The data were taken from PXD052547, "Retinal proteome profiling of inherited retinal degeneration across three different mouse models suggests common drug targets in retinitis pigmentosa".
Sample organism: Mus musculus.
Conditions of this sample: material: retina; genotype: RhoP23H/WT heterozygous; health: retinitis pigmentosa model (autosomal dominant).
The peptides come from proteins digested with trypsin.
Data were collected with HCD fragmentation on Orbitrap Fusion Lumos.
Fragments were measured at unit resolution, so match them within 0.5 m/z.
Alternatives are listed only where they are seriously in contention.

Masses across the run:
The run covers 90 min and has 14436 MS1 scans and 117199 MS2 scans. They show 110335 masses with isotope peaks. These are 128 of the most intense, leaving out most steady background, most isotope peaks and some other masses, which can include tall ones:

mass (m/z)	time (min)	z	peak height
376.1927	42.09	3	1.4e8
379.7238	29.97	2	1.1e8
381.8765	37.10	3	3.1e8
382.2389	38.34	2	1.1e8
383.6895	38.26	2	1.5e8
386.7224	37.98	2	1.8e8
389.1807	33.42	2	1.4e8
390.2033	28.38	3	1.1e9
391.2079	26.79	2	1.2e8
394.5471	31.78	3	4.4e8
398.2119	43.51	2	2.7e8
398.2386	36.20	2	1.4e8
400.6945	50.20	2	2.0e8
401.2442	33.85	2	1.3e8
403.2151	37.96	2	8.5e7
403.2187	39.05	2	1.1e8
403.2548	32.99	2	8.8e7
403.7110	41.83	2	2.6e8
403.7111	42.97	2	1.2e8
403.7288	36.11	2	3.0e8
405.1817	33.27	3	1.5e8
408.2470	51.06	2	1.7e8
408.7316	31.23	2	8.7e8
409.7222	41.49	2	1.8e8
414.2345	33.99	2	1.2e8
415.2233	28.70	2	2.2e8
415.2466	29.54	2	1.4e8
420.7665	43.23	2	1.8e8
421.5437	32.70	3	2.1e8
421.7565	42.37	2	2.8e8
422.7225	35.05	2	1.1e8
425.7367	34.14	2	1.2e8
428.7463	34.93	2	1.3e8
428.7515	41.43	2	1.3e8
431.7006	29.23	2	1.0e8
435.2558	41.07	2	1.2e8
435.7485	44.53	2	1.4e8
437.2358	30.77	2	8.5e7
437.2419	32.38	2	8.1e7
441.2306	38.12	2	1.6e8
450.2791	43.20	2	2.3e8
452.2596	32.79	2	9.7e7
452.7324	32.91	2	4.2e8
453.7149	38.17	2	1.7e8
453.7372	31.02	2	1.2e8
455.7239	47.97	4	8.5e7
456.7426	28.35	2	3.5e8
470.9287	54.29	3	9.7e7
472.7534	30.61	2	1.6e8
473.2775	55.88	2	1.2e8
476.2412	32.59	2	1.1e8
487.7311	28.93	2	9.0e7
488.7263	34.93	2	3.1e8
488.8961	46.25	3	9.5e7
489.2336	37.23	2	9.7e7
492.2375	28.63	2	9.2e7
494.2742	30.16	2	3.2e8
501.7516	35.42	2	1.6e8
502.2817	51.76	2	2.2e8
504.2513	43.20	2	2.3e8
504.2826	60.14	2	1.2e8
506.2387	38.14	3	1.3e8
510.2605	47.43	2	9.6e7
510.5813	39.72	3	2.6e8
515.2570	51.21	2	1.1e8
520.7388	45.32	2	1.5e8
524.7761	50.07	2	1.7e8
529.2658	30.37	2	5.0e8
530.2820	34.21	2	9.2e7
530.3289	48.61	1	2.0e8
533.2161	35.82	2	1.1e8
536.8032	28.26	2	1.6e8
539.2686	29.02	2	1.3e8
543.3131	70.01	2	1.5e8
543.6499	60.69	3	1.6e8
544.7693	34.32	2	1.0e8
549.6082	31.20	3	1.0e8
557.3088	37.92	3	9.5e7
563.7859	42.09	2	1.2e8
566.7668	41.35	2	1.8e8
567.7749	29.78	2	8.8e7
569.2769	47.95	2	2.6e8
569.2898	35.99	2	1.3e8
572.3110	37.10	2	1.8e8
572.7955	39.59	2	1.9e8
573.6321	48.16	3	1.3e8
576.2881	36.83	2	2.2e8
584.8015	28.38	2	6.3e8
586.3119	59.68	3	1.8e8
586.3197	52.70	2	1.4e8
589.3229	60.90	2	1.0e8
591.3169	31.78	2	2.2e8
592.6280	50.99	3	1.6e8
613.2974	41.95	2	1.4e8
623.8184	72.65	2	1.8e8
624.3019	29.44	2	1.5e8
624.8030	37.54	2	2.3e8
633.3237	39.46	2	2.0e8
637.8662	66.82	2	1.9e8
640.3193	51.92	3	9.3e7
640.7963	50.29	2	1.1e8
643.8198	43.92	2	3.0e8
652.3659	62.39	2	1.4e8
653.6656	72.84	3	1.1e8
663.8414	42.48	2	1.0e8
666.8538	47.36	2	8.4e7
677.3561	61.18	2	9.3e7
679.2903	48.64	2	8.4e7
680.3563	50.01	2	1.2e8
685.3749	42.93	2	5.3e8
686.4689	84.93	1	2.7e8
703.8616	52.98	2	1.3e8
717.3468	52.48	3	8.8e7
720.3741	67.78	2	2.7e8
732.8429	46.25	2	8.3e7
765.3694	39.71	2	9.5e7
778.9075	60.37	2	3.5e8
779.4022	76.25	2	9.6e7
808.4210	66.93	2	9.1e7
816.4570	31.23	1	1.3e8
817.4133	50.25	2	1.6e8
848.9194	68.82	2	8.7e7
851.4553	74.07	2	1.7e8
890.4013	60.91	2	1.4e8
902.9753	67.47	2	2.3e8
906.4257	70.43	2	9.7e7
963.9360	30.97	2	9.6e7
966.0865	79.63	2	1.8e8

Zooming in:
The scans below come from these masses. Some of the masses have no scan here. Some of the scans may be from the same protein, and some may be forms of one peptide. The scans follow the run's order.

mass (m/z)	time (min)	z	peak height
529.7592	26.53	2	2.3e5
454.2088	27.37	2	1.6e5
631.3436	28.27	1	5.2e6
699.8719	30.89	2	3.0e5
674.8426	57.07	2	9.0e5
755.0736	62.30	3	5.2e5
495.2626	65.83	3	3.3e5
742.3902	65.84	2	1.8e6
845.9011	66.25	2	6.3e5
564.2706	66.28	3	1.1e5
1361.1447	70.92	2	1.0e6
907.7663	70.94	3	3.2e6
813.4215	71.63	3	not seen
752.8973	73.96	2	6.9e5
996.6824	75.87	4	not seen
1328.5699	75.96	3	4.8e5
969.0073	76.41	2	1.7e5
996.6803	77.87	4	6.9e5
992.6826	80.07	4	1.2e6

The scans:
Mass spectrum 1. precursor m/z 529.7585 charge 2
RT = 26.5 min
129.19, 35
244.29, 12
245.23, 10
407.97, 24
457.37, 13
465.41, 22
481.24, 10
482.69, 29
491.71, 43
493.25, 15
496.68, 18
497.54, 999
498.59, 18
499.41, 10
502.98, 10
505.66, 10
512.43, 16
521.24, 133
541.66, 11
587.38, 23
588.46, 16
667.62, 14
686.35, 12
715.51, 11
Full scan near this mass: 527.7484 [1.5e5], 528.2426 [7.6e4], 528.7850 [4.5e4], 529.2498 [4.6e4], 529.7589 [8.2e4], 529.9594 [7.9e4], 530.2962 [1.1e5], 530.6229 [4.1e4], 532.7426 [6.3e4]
Peak identities:
y1-H2O: 129.19
y8 2+: 407.97
y9 2+: 465.41
y6: 587.38
Interpretation: EDVKGDGNPK - 0.90
Source protein: Solute carrier family 12 member 5 (Slc12a5, Q91V14)

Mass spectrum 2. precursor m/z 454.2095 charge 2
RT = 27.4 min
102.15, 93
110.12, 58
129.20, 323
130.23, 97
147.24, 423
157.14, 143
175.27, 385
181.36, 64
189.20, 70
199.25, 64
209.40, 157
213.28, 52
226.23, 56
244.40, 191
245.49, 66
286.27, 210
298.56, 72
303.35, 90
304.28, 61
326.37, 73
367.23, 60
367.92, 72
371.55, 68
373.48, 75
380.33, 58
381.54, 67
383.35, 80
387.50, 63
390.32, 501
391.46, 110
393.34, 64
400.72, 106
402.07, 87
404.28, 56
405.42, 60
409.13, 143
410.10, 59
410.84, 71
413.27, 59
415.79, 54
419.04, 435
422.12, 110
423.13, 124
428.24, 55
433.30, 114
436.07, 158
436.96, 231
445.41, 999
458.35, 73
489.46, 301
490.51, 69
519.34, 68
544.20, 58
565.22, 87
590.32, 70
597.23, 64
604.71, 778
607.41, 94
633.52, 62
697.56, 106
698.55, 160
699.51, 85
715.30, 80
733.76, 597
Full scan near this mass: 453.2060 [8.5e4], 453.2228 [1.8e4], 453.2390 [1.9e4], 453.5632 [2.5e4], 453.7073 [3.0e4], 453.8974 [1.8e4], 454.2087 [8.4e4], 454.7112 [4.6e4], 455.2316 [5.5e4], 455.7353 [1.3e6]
Peak identities:
a2: 147.24
b2-H2O or y1-H2O: 157.14
y1 or b2: 175.27
b3-H2O or y2-NH3: 286.27
y2: 303.35
y3: 390.32
y3 isotope: 391.46
precursor-H2O 2+: 445.41
y4: 489.46
y4 isotope: 490.51
y5: 604.71
y6: 733.76
Interpretation: SSEDVSQR - 0.99
Source protein: MAP kinase-activating death domain protein (Madd, Q80U28)

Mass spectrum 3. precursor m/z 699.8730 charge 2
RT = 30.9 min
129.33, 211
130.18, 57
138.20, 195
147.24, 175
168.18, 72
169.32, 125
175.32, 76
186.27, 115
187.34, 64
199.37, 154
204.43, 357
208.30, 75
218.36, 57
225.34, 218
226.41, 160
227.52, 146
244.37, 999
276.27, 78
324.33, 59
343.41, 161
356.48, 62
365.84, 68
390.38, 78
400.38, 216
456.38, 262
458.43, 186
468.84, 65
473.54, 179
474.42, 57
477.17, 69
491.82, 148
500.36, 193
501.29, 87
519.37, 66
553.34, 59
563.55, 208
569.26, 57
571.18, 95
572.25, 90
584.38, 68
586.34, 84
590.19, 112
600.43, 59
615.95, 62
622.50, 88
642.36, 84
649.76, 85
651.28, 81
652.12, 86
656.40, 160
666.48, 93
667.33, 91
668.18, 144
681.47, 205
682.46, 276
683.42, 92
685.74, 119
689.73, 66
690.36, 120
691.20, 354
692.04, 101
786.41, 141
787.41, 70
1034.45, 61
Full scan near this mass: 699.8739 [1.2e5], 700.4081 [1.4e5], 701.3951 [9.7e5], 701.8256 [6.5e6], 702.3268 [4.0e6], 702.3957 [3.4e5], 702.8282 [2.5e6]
Peak identities:
a1 or y1-H2O: 129.33
y1: 147.24
y2-H2O: 186.27
y2: 204.43
b2: 244.37
b3-NH3: 324.33
y4: 400.38
b5-H2O: 553.34
b5: 571.18
precursor-H2O 2+: 691.20
Interpretation: RSPTENVNTPVGK - 0.99
Source protein: MAP kinase-activating death domain protein (Madd, Q80U28)

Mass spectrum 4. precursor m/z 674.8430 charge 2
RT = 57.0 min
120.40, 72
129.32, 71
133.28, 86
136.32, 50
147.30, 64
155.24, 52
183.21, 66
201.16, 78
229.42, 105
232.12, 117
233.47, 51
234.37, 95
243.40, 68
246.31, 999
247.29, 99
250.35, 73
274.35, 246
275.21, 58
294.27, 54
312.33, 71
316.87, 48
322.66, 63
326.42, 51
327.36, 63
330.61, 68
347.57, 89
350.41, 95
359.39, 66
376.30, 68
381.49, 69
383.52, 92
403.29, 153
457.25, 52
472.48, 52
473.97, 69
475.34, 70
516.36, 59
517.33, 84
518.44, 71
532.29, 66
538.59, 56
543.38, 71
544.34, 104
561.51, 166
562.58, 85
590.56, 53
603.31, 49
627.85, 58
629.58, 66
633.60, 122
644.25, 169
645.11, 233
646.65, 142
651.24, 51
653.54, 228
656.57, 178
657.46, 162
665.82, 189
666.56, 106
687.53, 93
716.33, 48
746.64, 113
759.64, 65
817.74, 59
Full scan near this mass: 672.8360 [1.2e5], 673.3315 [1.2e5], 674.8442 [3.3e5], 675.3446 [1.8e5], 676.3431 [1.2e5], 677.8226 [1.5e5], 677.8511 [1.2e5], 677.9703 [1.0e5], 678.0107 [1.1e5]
Peak identities:
y1-H2O: 129.32
a1: 133.28
y1: 147.30
y2: 234.37
a2: 246.31
b2: 274.35
y3: 347.57
b3: 403.29
y8 2+: 473.97
y5: 633.60
y6: 746.64
y7: 817.74
Interpretation: C[Carbamidomethyl]IEEAIDK[Carbamyl]LSK - 0.85
Source protein: Glutamine synthetase (Glul, P15105)

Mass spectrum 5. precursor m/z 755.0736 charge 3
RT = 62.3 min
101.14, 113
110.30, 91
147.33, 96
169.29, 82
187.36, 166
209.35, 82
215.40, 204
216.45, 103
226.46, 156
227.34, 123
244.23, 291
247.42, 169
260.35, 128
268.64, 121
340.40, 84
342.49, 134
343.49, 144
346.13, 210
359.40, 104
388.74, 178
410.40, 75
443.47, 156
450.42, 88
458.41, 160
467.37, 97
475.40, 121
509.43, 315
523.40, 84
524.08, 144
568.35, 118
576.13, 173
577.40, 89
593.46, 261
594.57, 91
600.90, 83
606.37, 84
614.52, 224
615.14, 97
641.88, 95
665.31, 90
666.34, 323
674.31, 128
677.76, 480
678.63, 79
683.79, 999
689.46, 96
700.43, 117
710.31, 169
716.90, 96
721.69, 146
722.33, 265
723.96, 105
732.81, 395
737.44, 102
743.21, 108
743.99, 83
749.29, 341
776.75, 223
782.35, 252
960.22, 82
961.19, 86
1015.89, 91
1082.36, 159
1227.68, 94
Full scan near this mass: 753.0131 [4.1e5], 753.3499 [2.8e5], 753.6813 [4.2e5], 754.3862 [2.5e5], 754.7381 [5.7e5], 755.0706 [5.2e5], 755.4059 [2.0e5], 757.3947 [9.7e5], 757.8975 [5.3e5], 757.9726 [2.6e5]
Peak identities:
imm. H: 110.30
y1: 147.33
a2: 187.36
b2: 215.40
y2: 260.35
b3: 343.49
b4: 458.41
y4: 475.40
y11 2+: 614.52
y18-H2O 3+: 677.76
b6: 700.43
y13 2+: 732.81
y7: 776.75
y14 2+: 782.35
y19 2+: 1082.36
Interpretation: VDQDQNVVHPQLLSLTSQLK at M+1 - 0.85
Source protein: Solute carrier family 12 member 5 (Slc12a5, Q91V14)

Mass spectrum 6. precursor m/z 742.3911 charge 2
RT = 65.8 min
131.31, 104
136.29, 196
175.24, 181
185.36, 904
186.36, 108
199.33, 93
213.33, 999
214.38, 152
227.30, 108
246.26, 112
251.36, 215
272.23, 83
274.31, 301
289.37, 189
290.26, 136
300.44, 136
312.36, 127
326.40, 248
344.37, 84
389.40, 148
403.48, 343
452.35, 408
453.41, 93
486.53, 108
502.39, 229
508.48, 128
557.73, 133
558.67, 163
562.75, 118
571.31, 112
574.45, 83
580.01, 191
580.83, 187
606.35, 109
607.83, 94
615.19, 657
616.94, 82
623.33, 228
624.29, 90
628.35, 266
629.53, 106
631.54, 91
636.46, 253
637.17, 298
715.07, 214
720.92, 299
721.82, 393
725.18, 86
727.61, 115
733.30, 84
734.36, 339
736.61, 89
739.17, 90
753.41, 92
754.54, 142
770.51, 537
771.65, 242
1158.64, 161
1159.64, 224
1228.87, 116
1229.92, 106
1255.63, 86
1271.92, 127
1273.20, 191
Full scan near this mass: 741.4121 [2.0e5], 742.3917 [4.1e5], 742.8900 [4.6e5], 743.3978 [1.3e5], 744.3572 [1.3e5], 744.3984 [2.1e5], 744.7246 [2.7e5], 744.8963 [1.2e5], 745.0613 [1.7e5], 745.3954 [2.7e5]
Peak identities:
imm. Y: 136.29
y1: 175.24
a2: 185.36
b2: 213.33
y2-NH3: 272.23
y2: 289.37
b3: 326.40
y3: 452.35
y3 isotope: 453.41
b4: 486.53
y8 2+: 580.01
y4-NH3: 606.35
b5: 615.19
y4: 623.33
y4 isotope: 624.29
y9 2+: 636.46
precursor-H2O 2+: 733.30
precursor-NH3 2+: 734.36
y5-NH3: 753.41
y5: 770.51
y5 isotope: 771.65
y8: 1158.64
y9: 1271.92
Interpretation: LVLC[Carbamidomethyl]EVFK[Carbamyl]YNR - 0.90
Source protein: Glutamine synthetase (Glul, P15105)

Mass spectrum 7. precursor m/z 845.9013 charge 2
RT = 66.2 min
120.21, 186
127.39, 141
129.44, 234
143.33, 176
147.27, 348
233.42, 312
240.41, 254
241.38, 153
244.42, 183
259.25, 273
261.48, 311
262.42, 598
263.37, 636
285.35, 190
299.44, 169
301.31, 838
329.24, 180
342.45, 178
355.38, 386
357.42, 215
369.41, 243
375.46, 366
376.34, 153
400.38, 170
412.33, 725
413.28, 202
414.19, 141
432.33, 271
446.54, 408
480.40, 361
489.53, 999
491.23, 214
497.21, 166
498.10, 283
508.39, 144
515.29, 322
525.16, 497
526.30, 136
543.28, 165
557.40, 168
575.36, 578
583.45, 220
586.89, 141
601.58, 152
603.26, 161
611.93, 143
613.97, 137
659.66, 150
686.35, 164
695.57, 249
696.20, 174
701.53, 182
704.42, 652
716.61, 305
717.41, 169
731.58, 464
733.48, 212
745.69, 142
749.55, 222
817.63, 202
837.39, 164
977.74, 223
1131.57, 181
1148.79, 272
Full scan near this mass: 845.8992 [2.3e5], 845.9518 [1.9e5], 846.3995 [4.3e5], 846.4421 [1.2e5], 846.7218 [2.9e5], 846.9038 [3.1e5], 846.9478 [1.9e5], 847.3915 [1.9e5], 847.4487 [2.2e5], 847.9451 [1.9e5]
Peak identities:
y1: 147.27
b2: 259.25
y2: 262.42
b3-H2O: 355.38
y3-H2O: 357.42
y3: 375.46
b4-H2O: 412.33
y4: 446.54
y8 2+: 489.53
b5: 543.28
y5-H2O: 557.40
y5: 575.36
y6: 704.42
y7: 817.63
precursor-H2O 2+: 837.39
y8: 977.74
y9: 1148.79
Interpretation: EENGLK[Carbamyl]C[Carbamidomethyl]IEEAIDK - 0.90
Source protein: Glutamine synthetase (Glul, P15105)

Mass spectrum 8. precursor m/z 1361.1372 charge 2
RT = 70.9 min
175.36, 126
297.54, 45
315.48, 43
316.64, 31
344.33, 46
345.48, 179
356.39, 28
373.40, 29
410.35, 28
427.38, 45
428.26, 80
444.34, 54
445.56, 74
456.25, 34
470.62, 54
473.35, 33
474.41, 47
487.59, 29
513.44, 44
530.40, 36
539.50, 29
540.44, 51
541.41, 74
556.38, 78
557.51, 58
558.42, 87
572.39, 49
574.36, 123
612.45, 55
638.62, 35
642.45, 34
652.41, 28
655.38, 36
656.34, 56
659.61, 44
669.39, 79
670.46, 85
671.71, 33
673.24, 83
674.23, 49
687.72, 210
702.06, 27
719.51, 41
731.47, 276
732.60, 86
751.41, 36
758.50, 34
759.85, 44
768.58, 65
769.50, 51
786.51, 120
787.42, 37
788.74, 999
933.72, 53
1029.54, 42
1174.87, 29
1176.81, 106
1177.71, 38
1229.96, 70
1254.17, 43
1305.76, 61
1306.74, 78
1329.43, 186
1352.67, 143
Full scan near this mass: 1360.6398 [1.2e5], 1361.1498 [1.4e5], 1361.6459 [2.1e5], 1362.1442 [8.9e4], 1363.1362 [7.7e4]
Peak identities:
y1: 175.36
y3: 345.48
b4: 373.40
b5-NH3: 470.62
y4: 474.41
b5: 487.59
a6: 530.40
b6-H2O: 540.44
b6-NH3: 541.41
b6: 558.42
a7: 659.61
b7-H2O: 669.39
b7-NH3: 670.46
b7: 687.72
y6: 731.47
y6 isotope: 732.60
a8: 758.50
b8-H2O: 768.58
b8: 786.51
b8 isotope: 787.42
y7: 788.74
b9: 933.72
y9: 1029.54
y20 2+: 1174.87
y10: 1176.81
y10 isotope: 1177.71
b12: 1229.96
y11: 1305.76
Interpretation: ITGTNAEVM[Oxidation]PAQWEFQIGPC[Carbamidomethyl]EGIR at M+1 - 0.40; or ITGTNAEVM[Oxidation]PAQ[Deamidated]WEFQIGPC[Carbamidomethyl]EGIR - 0.40
Deamidation and a 13C precursor both add about 1 Da.
Source protein: Glutamine synthetase (Glul, P15105), if the peptide is right

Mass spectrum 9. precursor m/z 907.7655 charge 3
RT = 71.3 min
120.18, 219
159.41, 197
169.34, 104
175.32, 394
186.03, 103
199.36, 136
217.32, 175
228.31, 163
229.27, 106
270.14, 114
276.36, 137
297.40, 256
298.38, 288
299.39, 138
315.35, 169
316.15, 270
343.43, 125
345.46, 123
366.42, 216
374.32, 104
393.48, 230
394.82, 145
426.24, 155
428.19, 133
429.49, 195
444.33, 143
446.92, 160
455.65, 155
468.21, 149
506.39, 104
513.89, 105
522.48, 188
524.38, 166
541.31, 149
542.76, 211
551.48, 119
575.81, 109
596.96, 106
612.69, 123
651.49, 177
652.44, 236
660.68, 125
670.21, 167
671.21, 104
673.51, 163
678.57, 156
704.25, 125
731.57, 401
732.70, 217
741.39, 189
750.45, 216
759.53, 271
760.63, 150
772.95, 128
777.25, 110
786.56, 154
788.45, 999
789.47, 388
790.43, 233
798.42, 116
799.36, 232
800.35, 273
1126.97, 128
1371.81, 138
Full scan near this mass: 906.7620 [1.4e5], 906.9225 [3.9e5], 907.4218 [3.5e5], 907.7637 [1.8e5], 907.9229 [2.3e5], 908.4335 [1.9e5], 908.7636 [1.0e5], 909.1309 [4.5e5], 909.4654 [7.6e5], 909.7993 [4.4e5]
Peak identities: no assignments
Interpretation: no reliable match

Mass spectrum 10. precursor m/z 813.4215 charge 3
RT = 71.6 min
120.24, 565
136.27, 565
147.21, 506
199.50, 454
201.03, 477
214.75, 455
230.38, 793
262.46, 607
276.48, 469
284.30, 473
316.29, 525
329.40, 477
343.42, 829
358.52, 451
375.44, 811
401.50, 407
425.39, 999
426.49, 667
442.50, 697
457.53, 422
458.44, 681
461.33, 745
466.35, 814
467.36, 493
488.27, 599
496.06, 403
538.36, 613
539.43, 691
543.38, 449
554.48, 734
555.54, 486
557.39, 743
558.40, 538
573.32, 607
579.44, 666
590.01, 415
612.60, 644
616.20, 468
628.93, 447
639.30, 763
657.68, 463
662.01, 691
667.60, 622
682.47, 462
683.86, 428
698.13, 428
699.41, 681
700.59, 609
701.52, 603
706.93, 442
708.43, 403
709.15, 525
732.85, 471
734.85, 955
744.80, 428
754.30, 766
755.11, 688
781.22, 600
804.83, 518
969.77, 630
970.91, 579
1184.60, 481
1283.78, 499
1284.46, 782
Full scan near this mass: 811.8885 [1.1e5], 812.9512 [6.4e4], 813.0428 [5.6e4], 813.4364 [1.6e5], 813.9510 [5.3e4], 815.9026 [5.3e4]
Peak identities:
imm. Y: 136.27
y1: 147.21
y2: 262.46
y3: 425.39
y4: 538.36
b5: 554.48
y5: 639.30
b6: 667.60
y12 2+: 706.93
y6: 754.30
y11 or b12: 1283.78
Interpretation: KLLAQLLGTSEEDSVVDTIYDK at M+1 - 0.35; or KLLAQ[Deamidated]LLGTSEEDSVVDTIYDK - 0.25
Deamidation and a 13C precursor both add about 1 Da.
Source protein: MYG1 exonuclease (Myg1, Q9JK81), if the peptide is right

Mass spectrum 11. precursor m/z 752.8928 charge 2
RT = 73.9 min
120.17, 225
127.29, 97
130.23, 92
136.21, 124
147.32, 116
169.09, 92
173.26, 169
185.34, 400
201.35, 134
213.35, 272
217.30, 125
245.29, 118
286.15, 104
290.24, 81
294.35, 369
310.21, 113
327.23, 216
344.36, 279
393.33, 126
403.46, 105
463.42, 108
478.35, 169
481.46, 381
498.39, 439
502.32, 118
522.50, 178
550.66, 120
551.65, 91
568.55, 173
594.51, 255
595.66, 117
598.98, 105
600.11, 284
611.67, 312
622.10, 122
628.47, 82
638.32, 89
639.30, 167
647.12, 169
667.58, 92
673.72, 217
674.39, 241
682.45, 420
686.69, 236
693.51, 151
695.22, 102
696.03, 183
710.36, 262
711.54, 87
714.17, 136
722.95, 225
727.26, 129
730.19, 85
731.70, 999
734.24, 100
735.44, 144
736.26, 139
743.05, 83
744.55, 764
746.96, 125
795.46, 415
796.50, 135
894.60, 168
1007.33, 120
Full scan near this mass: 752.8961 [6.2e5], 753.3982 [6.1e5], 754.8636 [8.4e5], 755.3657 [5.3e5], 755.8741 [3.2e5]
Peak identities:
imm. F: 120.17
y1-NH3: 130.23
y1: 147.32
a2: 185.34
b2: 213.35
y2: 294.35
b3-NH3: 310.21
b3: 327.23
y3: 393.33
b4-NH3: 481.46
b4: 498.39
y4: 522.50
b5-NH3: 594.51
b5-NH3 isotope: 595.66
b5: 611.67
y10 2+: 647.12
y5: 682.45
b6-NH3: 693.51
b6: 710.36
b6 isotope: 711.54
y6: 795.46
y6 isotope: 796.50
y7: 894.60
Interpretation: DPNK[Carbamyl]LVLC[Carbamidomethyl]EVFK - 0.90
Source protein: Glutamine synthetase (Glul, P15105)

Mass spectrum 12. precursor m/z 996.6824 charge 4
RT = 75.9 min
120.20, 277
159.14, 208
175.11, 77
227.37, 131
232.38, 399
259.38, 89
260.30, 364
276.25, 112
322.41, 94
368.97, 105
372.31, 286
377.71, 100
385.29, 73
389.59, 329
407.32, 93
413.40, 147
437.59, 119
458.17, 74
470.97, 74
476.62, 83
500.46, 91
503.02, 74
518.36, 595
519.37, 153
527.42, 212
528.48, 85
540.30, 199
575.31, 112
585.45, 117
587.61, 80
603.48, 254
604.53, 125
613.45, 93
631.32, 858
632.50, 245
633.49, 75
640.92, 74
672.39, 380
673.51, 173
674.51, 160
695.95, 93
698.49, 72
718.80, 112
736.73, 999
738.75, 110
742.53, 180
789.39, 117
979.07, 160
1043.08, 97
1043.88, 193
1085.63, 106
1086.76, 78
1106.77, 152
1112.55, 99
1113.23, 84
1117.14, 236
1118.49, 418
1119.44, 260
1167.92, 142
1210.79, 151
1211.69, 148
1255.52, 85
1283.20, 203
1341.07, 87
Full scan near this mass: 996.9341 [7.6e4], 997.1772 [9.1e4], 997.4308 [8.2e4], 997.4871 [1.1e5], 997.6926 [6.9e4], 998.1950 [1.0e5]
Peak identities:
imm. F: 120.20
imm. W: 159.14
y1: 175.11
a2: 232.38
b2: 260.30
y2: 322.41
y6 2+: 368.97
b3: 389.59
y7 2+: 437.59
b4-H2O: 500.46
b4: 518.36
b4 isotope: 519.37
y4: 540.30
a5: 603.48
b5-H2O: 613.45
b5: 631.32
b5 isotope: 632.50
y10 2+: 640.92
y18 3+: 695.95
y11 2+: 698.49
y6: 736.73
y17 2+: 979.07
y18 2+ or y27 3+: 1043.08
b19-H2O 2+: 1113.23
y29 3+: 1118.49
y21 2+: 1210.79
Interpretation: C[Carbamidomethyl]VEELPEWNFDGSSTFQSEGSNSDMYLHPVAM[Oxidation]FR at M+1 - 0.50; or C[Carbamidomethyl]VEELPEWNFDGSSTFQ[Deamidated]SEGSNSDMYLHPVAM[Oxidation]FR - 0.20; or C[Carbamidomethyl]VEELPEWNFDGSSTFQSEGSN[Deamidated]SDMYLHPVAM[Oxidation]FR - 0.15
Source protein: Glutamine synthetase (Glul, P15105)

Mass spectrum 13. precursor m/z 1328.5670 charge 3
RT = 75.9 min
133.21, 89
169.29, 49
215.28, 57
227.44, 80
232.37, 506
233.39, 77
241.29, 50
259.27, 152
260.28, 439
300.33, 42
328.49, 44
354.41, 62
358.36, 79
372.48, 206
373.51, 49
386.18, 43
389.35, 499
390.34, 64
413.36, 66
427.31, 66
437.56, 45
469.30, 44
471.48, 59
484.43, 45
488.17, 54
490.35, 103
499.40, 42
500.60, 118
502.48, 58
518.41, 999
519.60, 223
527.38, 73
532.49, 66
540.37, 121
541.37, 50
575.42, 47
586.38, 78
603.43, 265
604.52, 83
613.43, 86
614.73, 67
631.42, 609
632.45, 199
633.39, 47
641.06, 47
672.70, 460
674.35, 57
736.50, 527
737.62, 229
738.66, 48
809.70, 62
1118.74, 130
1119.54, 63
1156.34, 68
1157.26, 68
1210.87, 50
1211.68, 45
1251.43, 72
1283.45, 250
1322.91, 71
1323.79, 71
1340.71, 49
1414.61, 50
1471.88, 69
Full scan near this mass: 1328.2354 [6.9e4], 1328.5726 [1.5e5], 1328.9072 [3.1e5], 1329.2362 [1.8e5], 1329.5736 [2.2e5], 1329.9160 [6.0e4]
Peak identities:
a1: 133.21
a2: 232.37
b2: 260.28
b3: 389.35
b3 isotope: 390.34
y7 2+: 437.56
y3: 469.30
a4: 490.35
b4: 518.41
b4 isotope: 519.60
y4: 540.37
y4 isotope: 541.37
y9 2+: 575.42
a5: 603.43
b5-H2O: 613.43
b5: 631.42
b5 isotope: 632.45
y10 2+: 641.06
y6: 736.50
y6 isotope: 737.62
y29 3+: 1118.74
y23 2+: 1283.45
y24 2+: 1340.71
Interpretation: C[Carbamidomethyl]VEELPEWNFDGSSTFQSEGSN[Deamidated]SDMYLHPVAM[Oxidation]FR - 0.40; or C[Carbamidomethyl]VEELPEWNFDGSSTFQ[Deamidated]SEGSNSDMYLHPVAM[Oxidation]FR - 0.30; or C[Carbamidomethyl]VEELPEWNFDGSSTFQSEGSNSDMYLHPVAM[Oxidation]FR at M+1 - 0.05
Source protein: Glutamine synthetase (Glul, P15105), if the peptide is right

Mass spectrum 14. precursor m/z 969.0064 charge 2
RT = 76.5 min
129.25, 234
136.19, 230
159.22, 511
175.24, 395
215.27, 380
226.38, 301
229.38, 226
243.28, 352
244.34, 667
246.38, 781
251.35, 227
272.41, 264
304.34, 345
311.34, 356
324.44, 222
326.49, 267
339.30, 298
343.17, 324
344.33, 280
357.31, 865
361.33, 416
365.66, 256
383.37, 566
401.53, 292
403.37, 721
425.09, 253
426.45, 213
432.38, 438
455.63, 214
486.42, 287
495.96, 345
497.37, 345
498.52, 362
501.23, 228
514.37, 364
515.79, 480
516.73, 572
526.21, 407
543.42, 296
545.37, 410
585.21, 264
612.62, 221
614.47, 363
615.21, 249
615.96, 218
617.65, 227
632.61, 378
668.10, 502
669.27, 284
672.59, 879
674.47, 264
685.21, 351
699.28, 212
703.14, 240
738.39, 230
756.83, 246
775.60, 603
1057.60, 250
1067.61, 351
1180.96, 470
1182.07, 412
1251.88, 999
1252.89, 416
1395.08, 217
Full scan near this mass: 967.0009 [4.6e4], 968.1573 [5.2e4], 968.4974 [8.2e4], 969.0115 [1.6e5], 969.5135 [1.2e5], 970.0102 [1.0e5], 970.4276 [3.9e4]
Peak identities:
imm. Y: 136.19
imm. W: 159.22
y1: 175.24
b2: 244.34
y2: 304.34
b3-H2O: 339.30
b3: 357.31
y3: 403.37
b4: 543.42
y6: 672.59
y12: 1395.08
Interpretation: ENLWSSYLTK[Carbamyl]GVIVER - 0.90
Source protein: Solute carrier family 12 member 5 (Slc12a5, Q91V14)

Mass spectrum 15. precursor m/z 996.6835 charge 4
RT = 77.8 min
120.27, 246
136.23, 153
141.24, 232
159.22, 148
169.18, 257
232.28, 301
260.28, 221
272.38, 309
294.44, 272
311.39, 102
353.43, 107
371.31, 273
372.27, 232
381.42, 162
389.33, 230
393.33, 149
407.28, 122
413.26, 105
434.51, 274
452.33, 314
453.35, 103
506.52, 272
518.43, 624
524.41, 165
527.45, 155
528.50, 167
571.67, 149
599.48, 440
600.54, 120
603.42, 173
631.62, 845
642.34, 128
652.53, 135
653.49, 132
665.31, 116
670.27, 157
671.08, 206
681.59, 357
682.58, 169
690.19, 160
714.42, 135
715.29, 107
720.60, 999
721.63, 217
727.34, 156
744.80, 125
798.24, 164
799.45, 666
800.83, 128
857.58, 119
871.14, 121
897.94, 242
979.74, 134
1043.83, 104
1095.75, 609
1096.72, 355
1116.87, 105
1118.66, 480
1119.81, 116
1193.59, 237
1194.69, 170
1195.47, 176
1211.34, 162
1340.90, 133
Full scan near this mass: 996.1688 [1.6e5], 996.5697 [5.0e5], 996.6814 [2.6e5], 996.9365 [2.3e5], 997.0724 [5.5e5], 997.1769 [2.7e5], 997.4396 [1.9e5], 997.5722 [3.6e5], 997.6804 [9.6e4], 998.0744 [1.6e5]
Peak identities:
imm. F: 120.27
imm. Y: 136.23
imm. W: 159.22
a2: 232.28
b2: 260.28
b3-H2O: 371.31
b3: 389.33
y4-H2O: 506.52
b4: 518.43
y4: 524.41
a5: 603.42
b5: 631.62
y6: 720.60
y6 isotope: 721.63
y13 2+: 799.45
y7 or b7: 857.58
y17 2+: 979.74
y18 2+: 1043.83
y29 3+: 1118.66
y21 2+: 1211.34
y24 2+: 1340.90
Interpretation: C[Carbamidomethyl]VEELPEWNFDGSSTFQSEGSN[Deamidated]SDM[Oxidation]YLHPVAMFR - 0.55; or C[Carbamidomethyl]VEELPEWNFDGSSTFQSEGSNSDM[Oxidation]YLHPVAMFR at M+1 - 0.20
Deamidation and a 13C precursor both add about 1 Da.
Source protein: Glutamine synthetase (Glul, P15105), if the peptide is right

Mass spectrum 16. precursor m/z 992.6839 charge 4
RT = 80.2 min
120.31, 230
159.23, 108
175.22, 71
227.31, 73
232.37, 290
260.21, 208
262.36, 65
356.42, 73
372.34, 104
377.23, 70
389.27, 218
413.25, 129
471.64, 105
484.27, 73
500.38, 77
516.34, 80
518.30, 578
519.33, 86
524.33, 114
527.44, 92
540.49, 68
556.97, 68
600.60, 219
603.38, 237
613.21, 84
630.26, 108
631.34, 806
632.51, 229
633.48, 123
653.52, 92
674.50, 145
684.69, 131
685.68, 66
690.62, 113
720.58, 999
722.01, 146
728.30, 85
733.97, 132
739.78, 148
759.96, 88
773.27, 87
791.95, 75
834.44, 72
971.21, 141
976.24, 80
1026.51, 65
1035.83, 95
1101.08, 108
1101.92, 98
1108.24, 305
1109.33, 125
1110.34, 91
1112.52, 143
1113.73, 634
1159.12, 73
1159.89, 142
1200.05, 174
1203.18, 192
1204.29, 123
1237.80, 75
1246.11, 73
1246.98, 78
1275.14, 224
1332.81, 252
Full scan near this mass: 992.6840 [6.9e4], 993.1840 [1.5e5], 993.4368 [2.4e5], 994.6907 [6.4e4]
Peak identities:
imm. F: 120.31
imm. W: 159.23
y1: 175.22
y3 2+: 227.31
b2: 260.21
b3: 389.27
b4-H2O: 500.38
b4: 518.30
b4 isotope: 519.33
y4: 524.33
a5: 603.38
b5: 631.34
b5 isotope: 632.51
y11 2+ or y18 3+: 690.62
y6: 720.58
b6: 728.30
y19 3+: 739.78
y20 3+: 773.27
y14 2+: 834.44
y17 2+: 971.21
y19 2+: 1108.24
y20 2+: 1159.12
y22 2+: 1246.11
Interpretation: C[Carbamidomethyl]VEELPEWNFDGSSTFQSEGSNSDMYLHPVAMFR at M+1 - 0.65; or C[Carbamidomethyl]VEELPEWNFDGSSTFQ[Deamidated]SEGSNSDMYLHPVAMFR - 0.10; or C[Carbamidomethyl]VEELPEWNFDGSSTFQSEGSN[Deamidated]SDMYLHPVAMFR - 0.10
Source protein: Glutamine synthetase (Glul, P15105)

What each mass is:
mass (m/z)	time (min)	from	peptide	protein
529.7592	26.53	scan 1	EDVKGDGNPK	Slc12a5
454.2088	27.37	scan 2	SSEDVSQR	Madd
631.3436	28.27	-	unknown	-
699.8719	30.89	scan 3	RSPTENVNTPVGK	Madd
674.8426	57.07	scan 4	C[Carbamidomethyl]IEEAIDK[Carbamyl]LSK	Glul
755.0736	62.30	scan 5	VDQDQNVVHPQLLSLTSQLK at M+1	Slc12a5
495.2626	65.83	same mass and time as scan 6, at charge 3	LVLC[Carbamidomethyl]EVFK[Carbamyl]YNR	Glul
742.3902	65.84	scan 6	LVLC[Carbamidomethyl]EVFK[Carbamyl]YNR	Glul
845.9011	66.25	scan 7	EENGLK[Carbamyl]C[Carbamidomethyl]IEEAIDK	Glul
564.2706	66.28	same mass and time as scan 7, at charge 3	EENGLK[Carbamyl]C[Carbamidomethyl]IEEAIDK	Glul
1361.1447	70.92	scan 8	ITGTNAEVM[Oxidation]PAQWEFQIGPC[Carbamidomethyl]EGIR at M+1 (only a guess)	Glul, if the peptide is right
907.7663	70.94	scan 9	unknown	-
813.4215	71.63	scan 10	KLLAQLLGTSEEDSVVDTIYDK at M+1 (only a guess)	Myg1, if the peptide is right
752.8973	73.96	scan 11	DPNK[Carbamyl]LVLC[Carbamidomethyl]EVFK	Glul
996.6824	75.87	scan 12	C[Carbamidomethyl]VEELPEWNFDGSSTFQSEGSNSDMYLHPVAM[Oxidation]FR at M+1 (modification uncertain)	Glul
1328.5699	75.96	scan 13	C[Carbamidomethyl]VEELPEWNFDGSSTFQSEGSN[Deamidated]SDMYLHPVAM[Oxidation]FR (only a guess)	Glul, if the peptide is right
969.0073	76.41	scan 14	ENLWSSYLTK[Carbamyl]GVIVER	Slc12a5
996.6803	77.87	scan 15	C[Carbamidomethyl]VEELPEWNFDGSSTFQSEGSN[Deamidated]SDM[Oxidation]YLHPVAMFR (uncertain)	Glul, if the peptide is right
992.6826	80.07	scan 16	C[Carbamidomethyl]VEELPEWNFDGSSTFQSEGSNSDMYLHPVAMFR at M+1 (modification uncertain)	Glul

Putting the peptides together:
- Scans 1, 5 and 14: 3 peptides of Solute carrier family 12 member 5 (Slc12a5, Q91V14). These scans cover residues 37-46, 379-394 and 703-722 of its 1138 residues.
- Scans 2 and 3: 2 peptides of MAP kinase-activating death domain protein (Madd, Q80U28). These scans cover residues 1057-1069 and 1270-1277 of its 1577 residues.
- Scans 4, 6, 7, 11, 12 and 16: 5 peptides of Glutamine synthetase (Glul, P15105). These scans cover residues 53-86, 92-106 and 263-279 of its 373 residues. Scans 8, 13 and 15 may belong here too.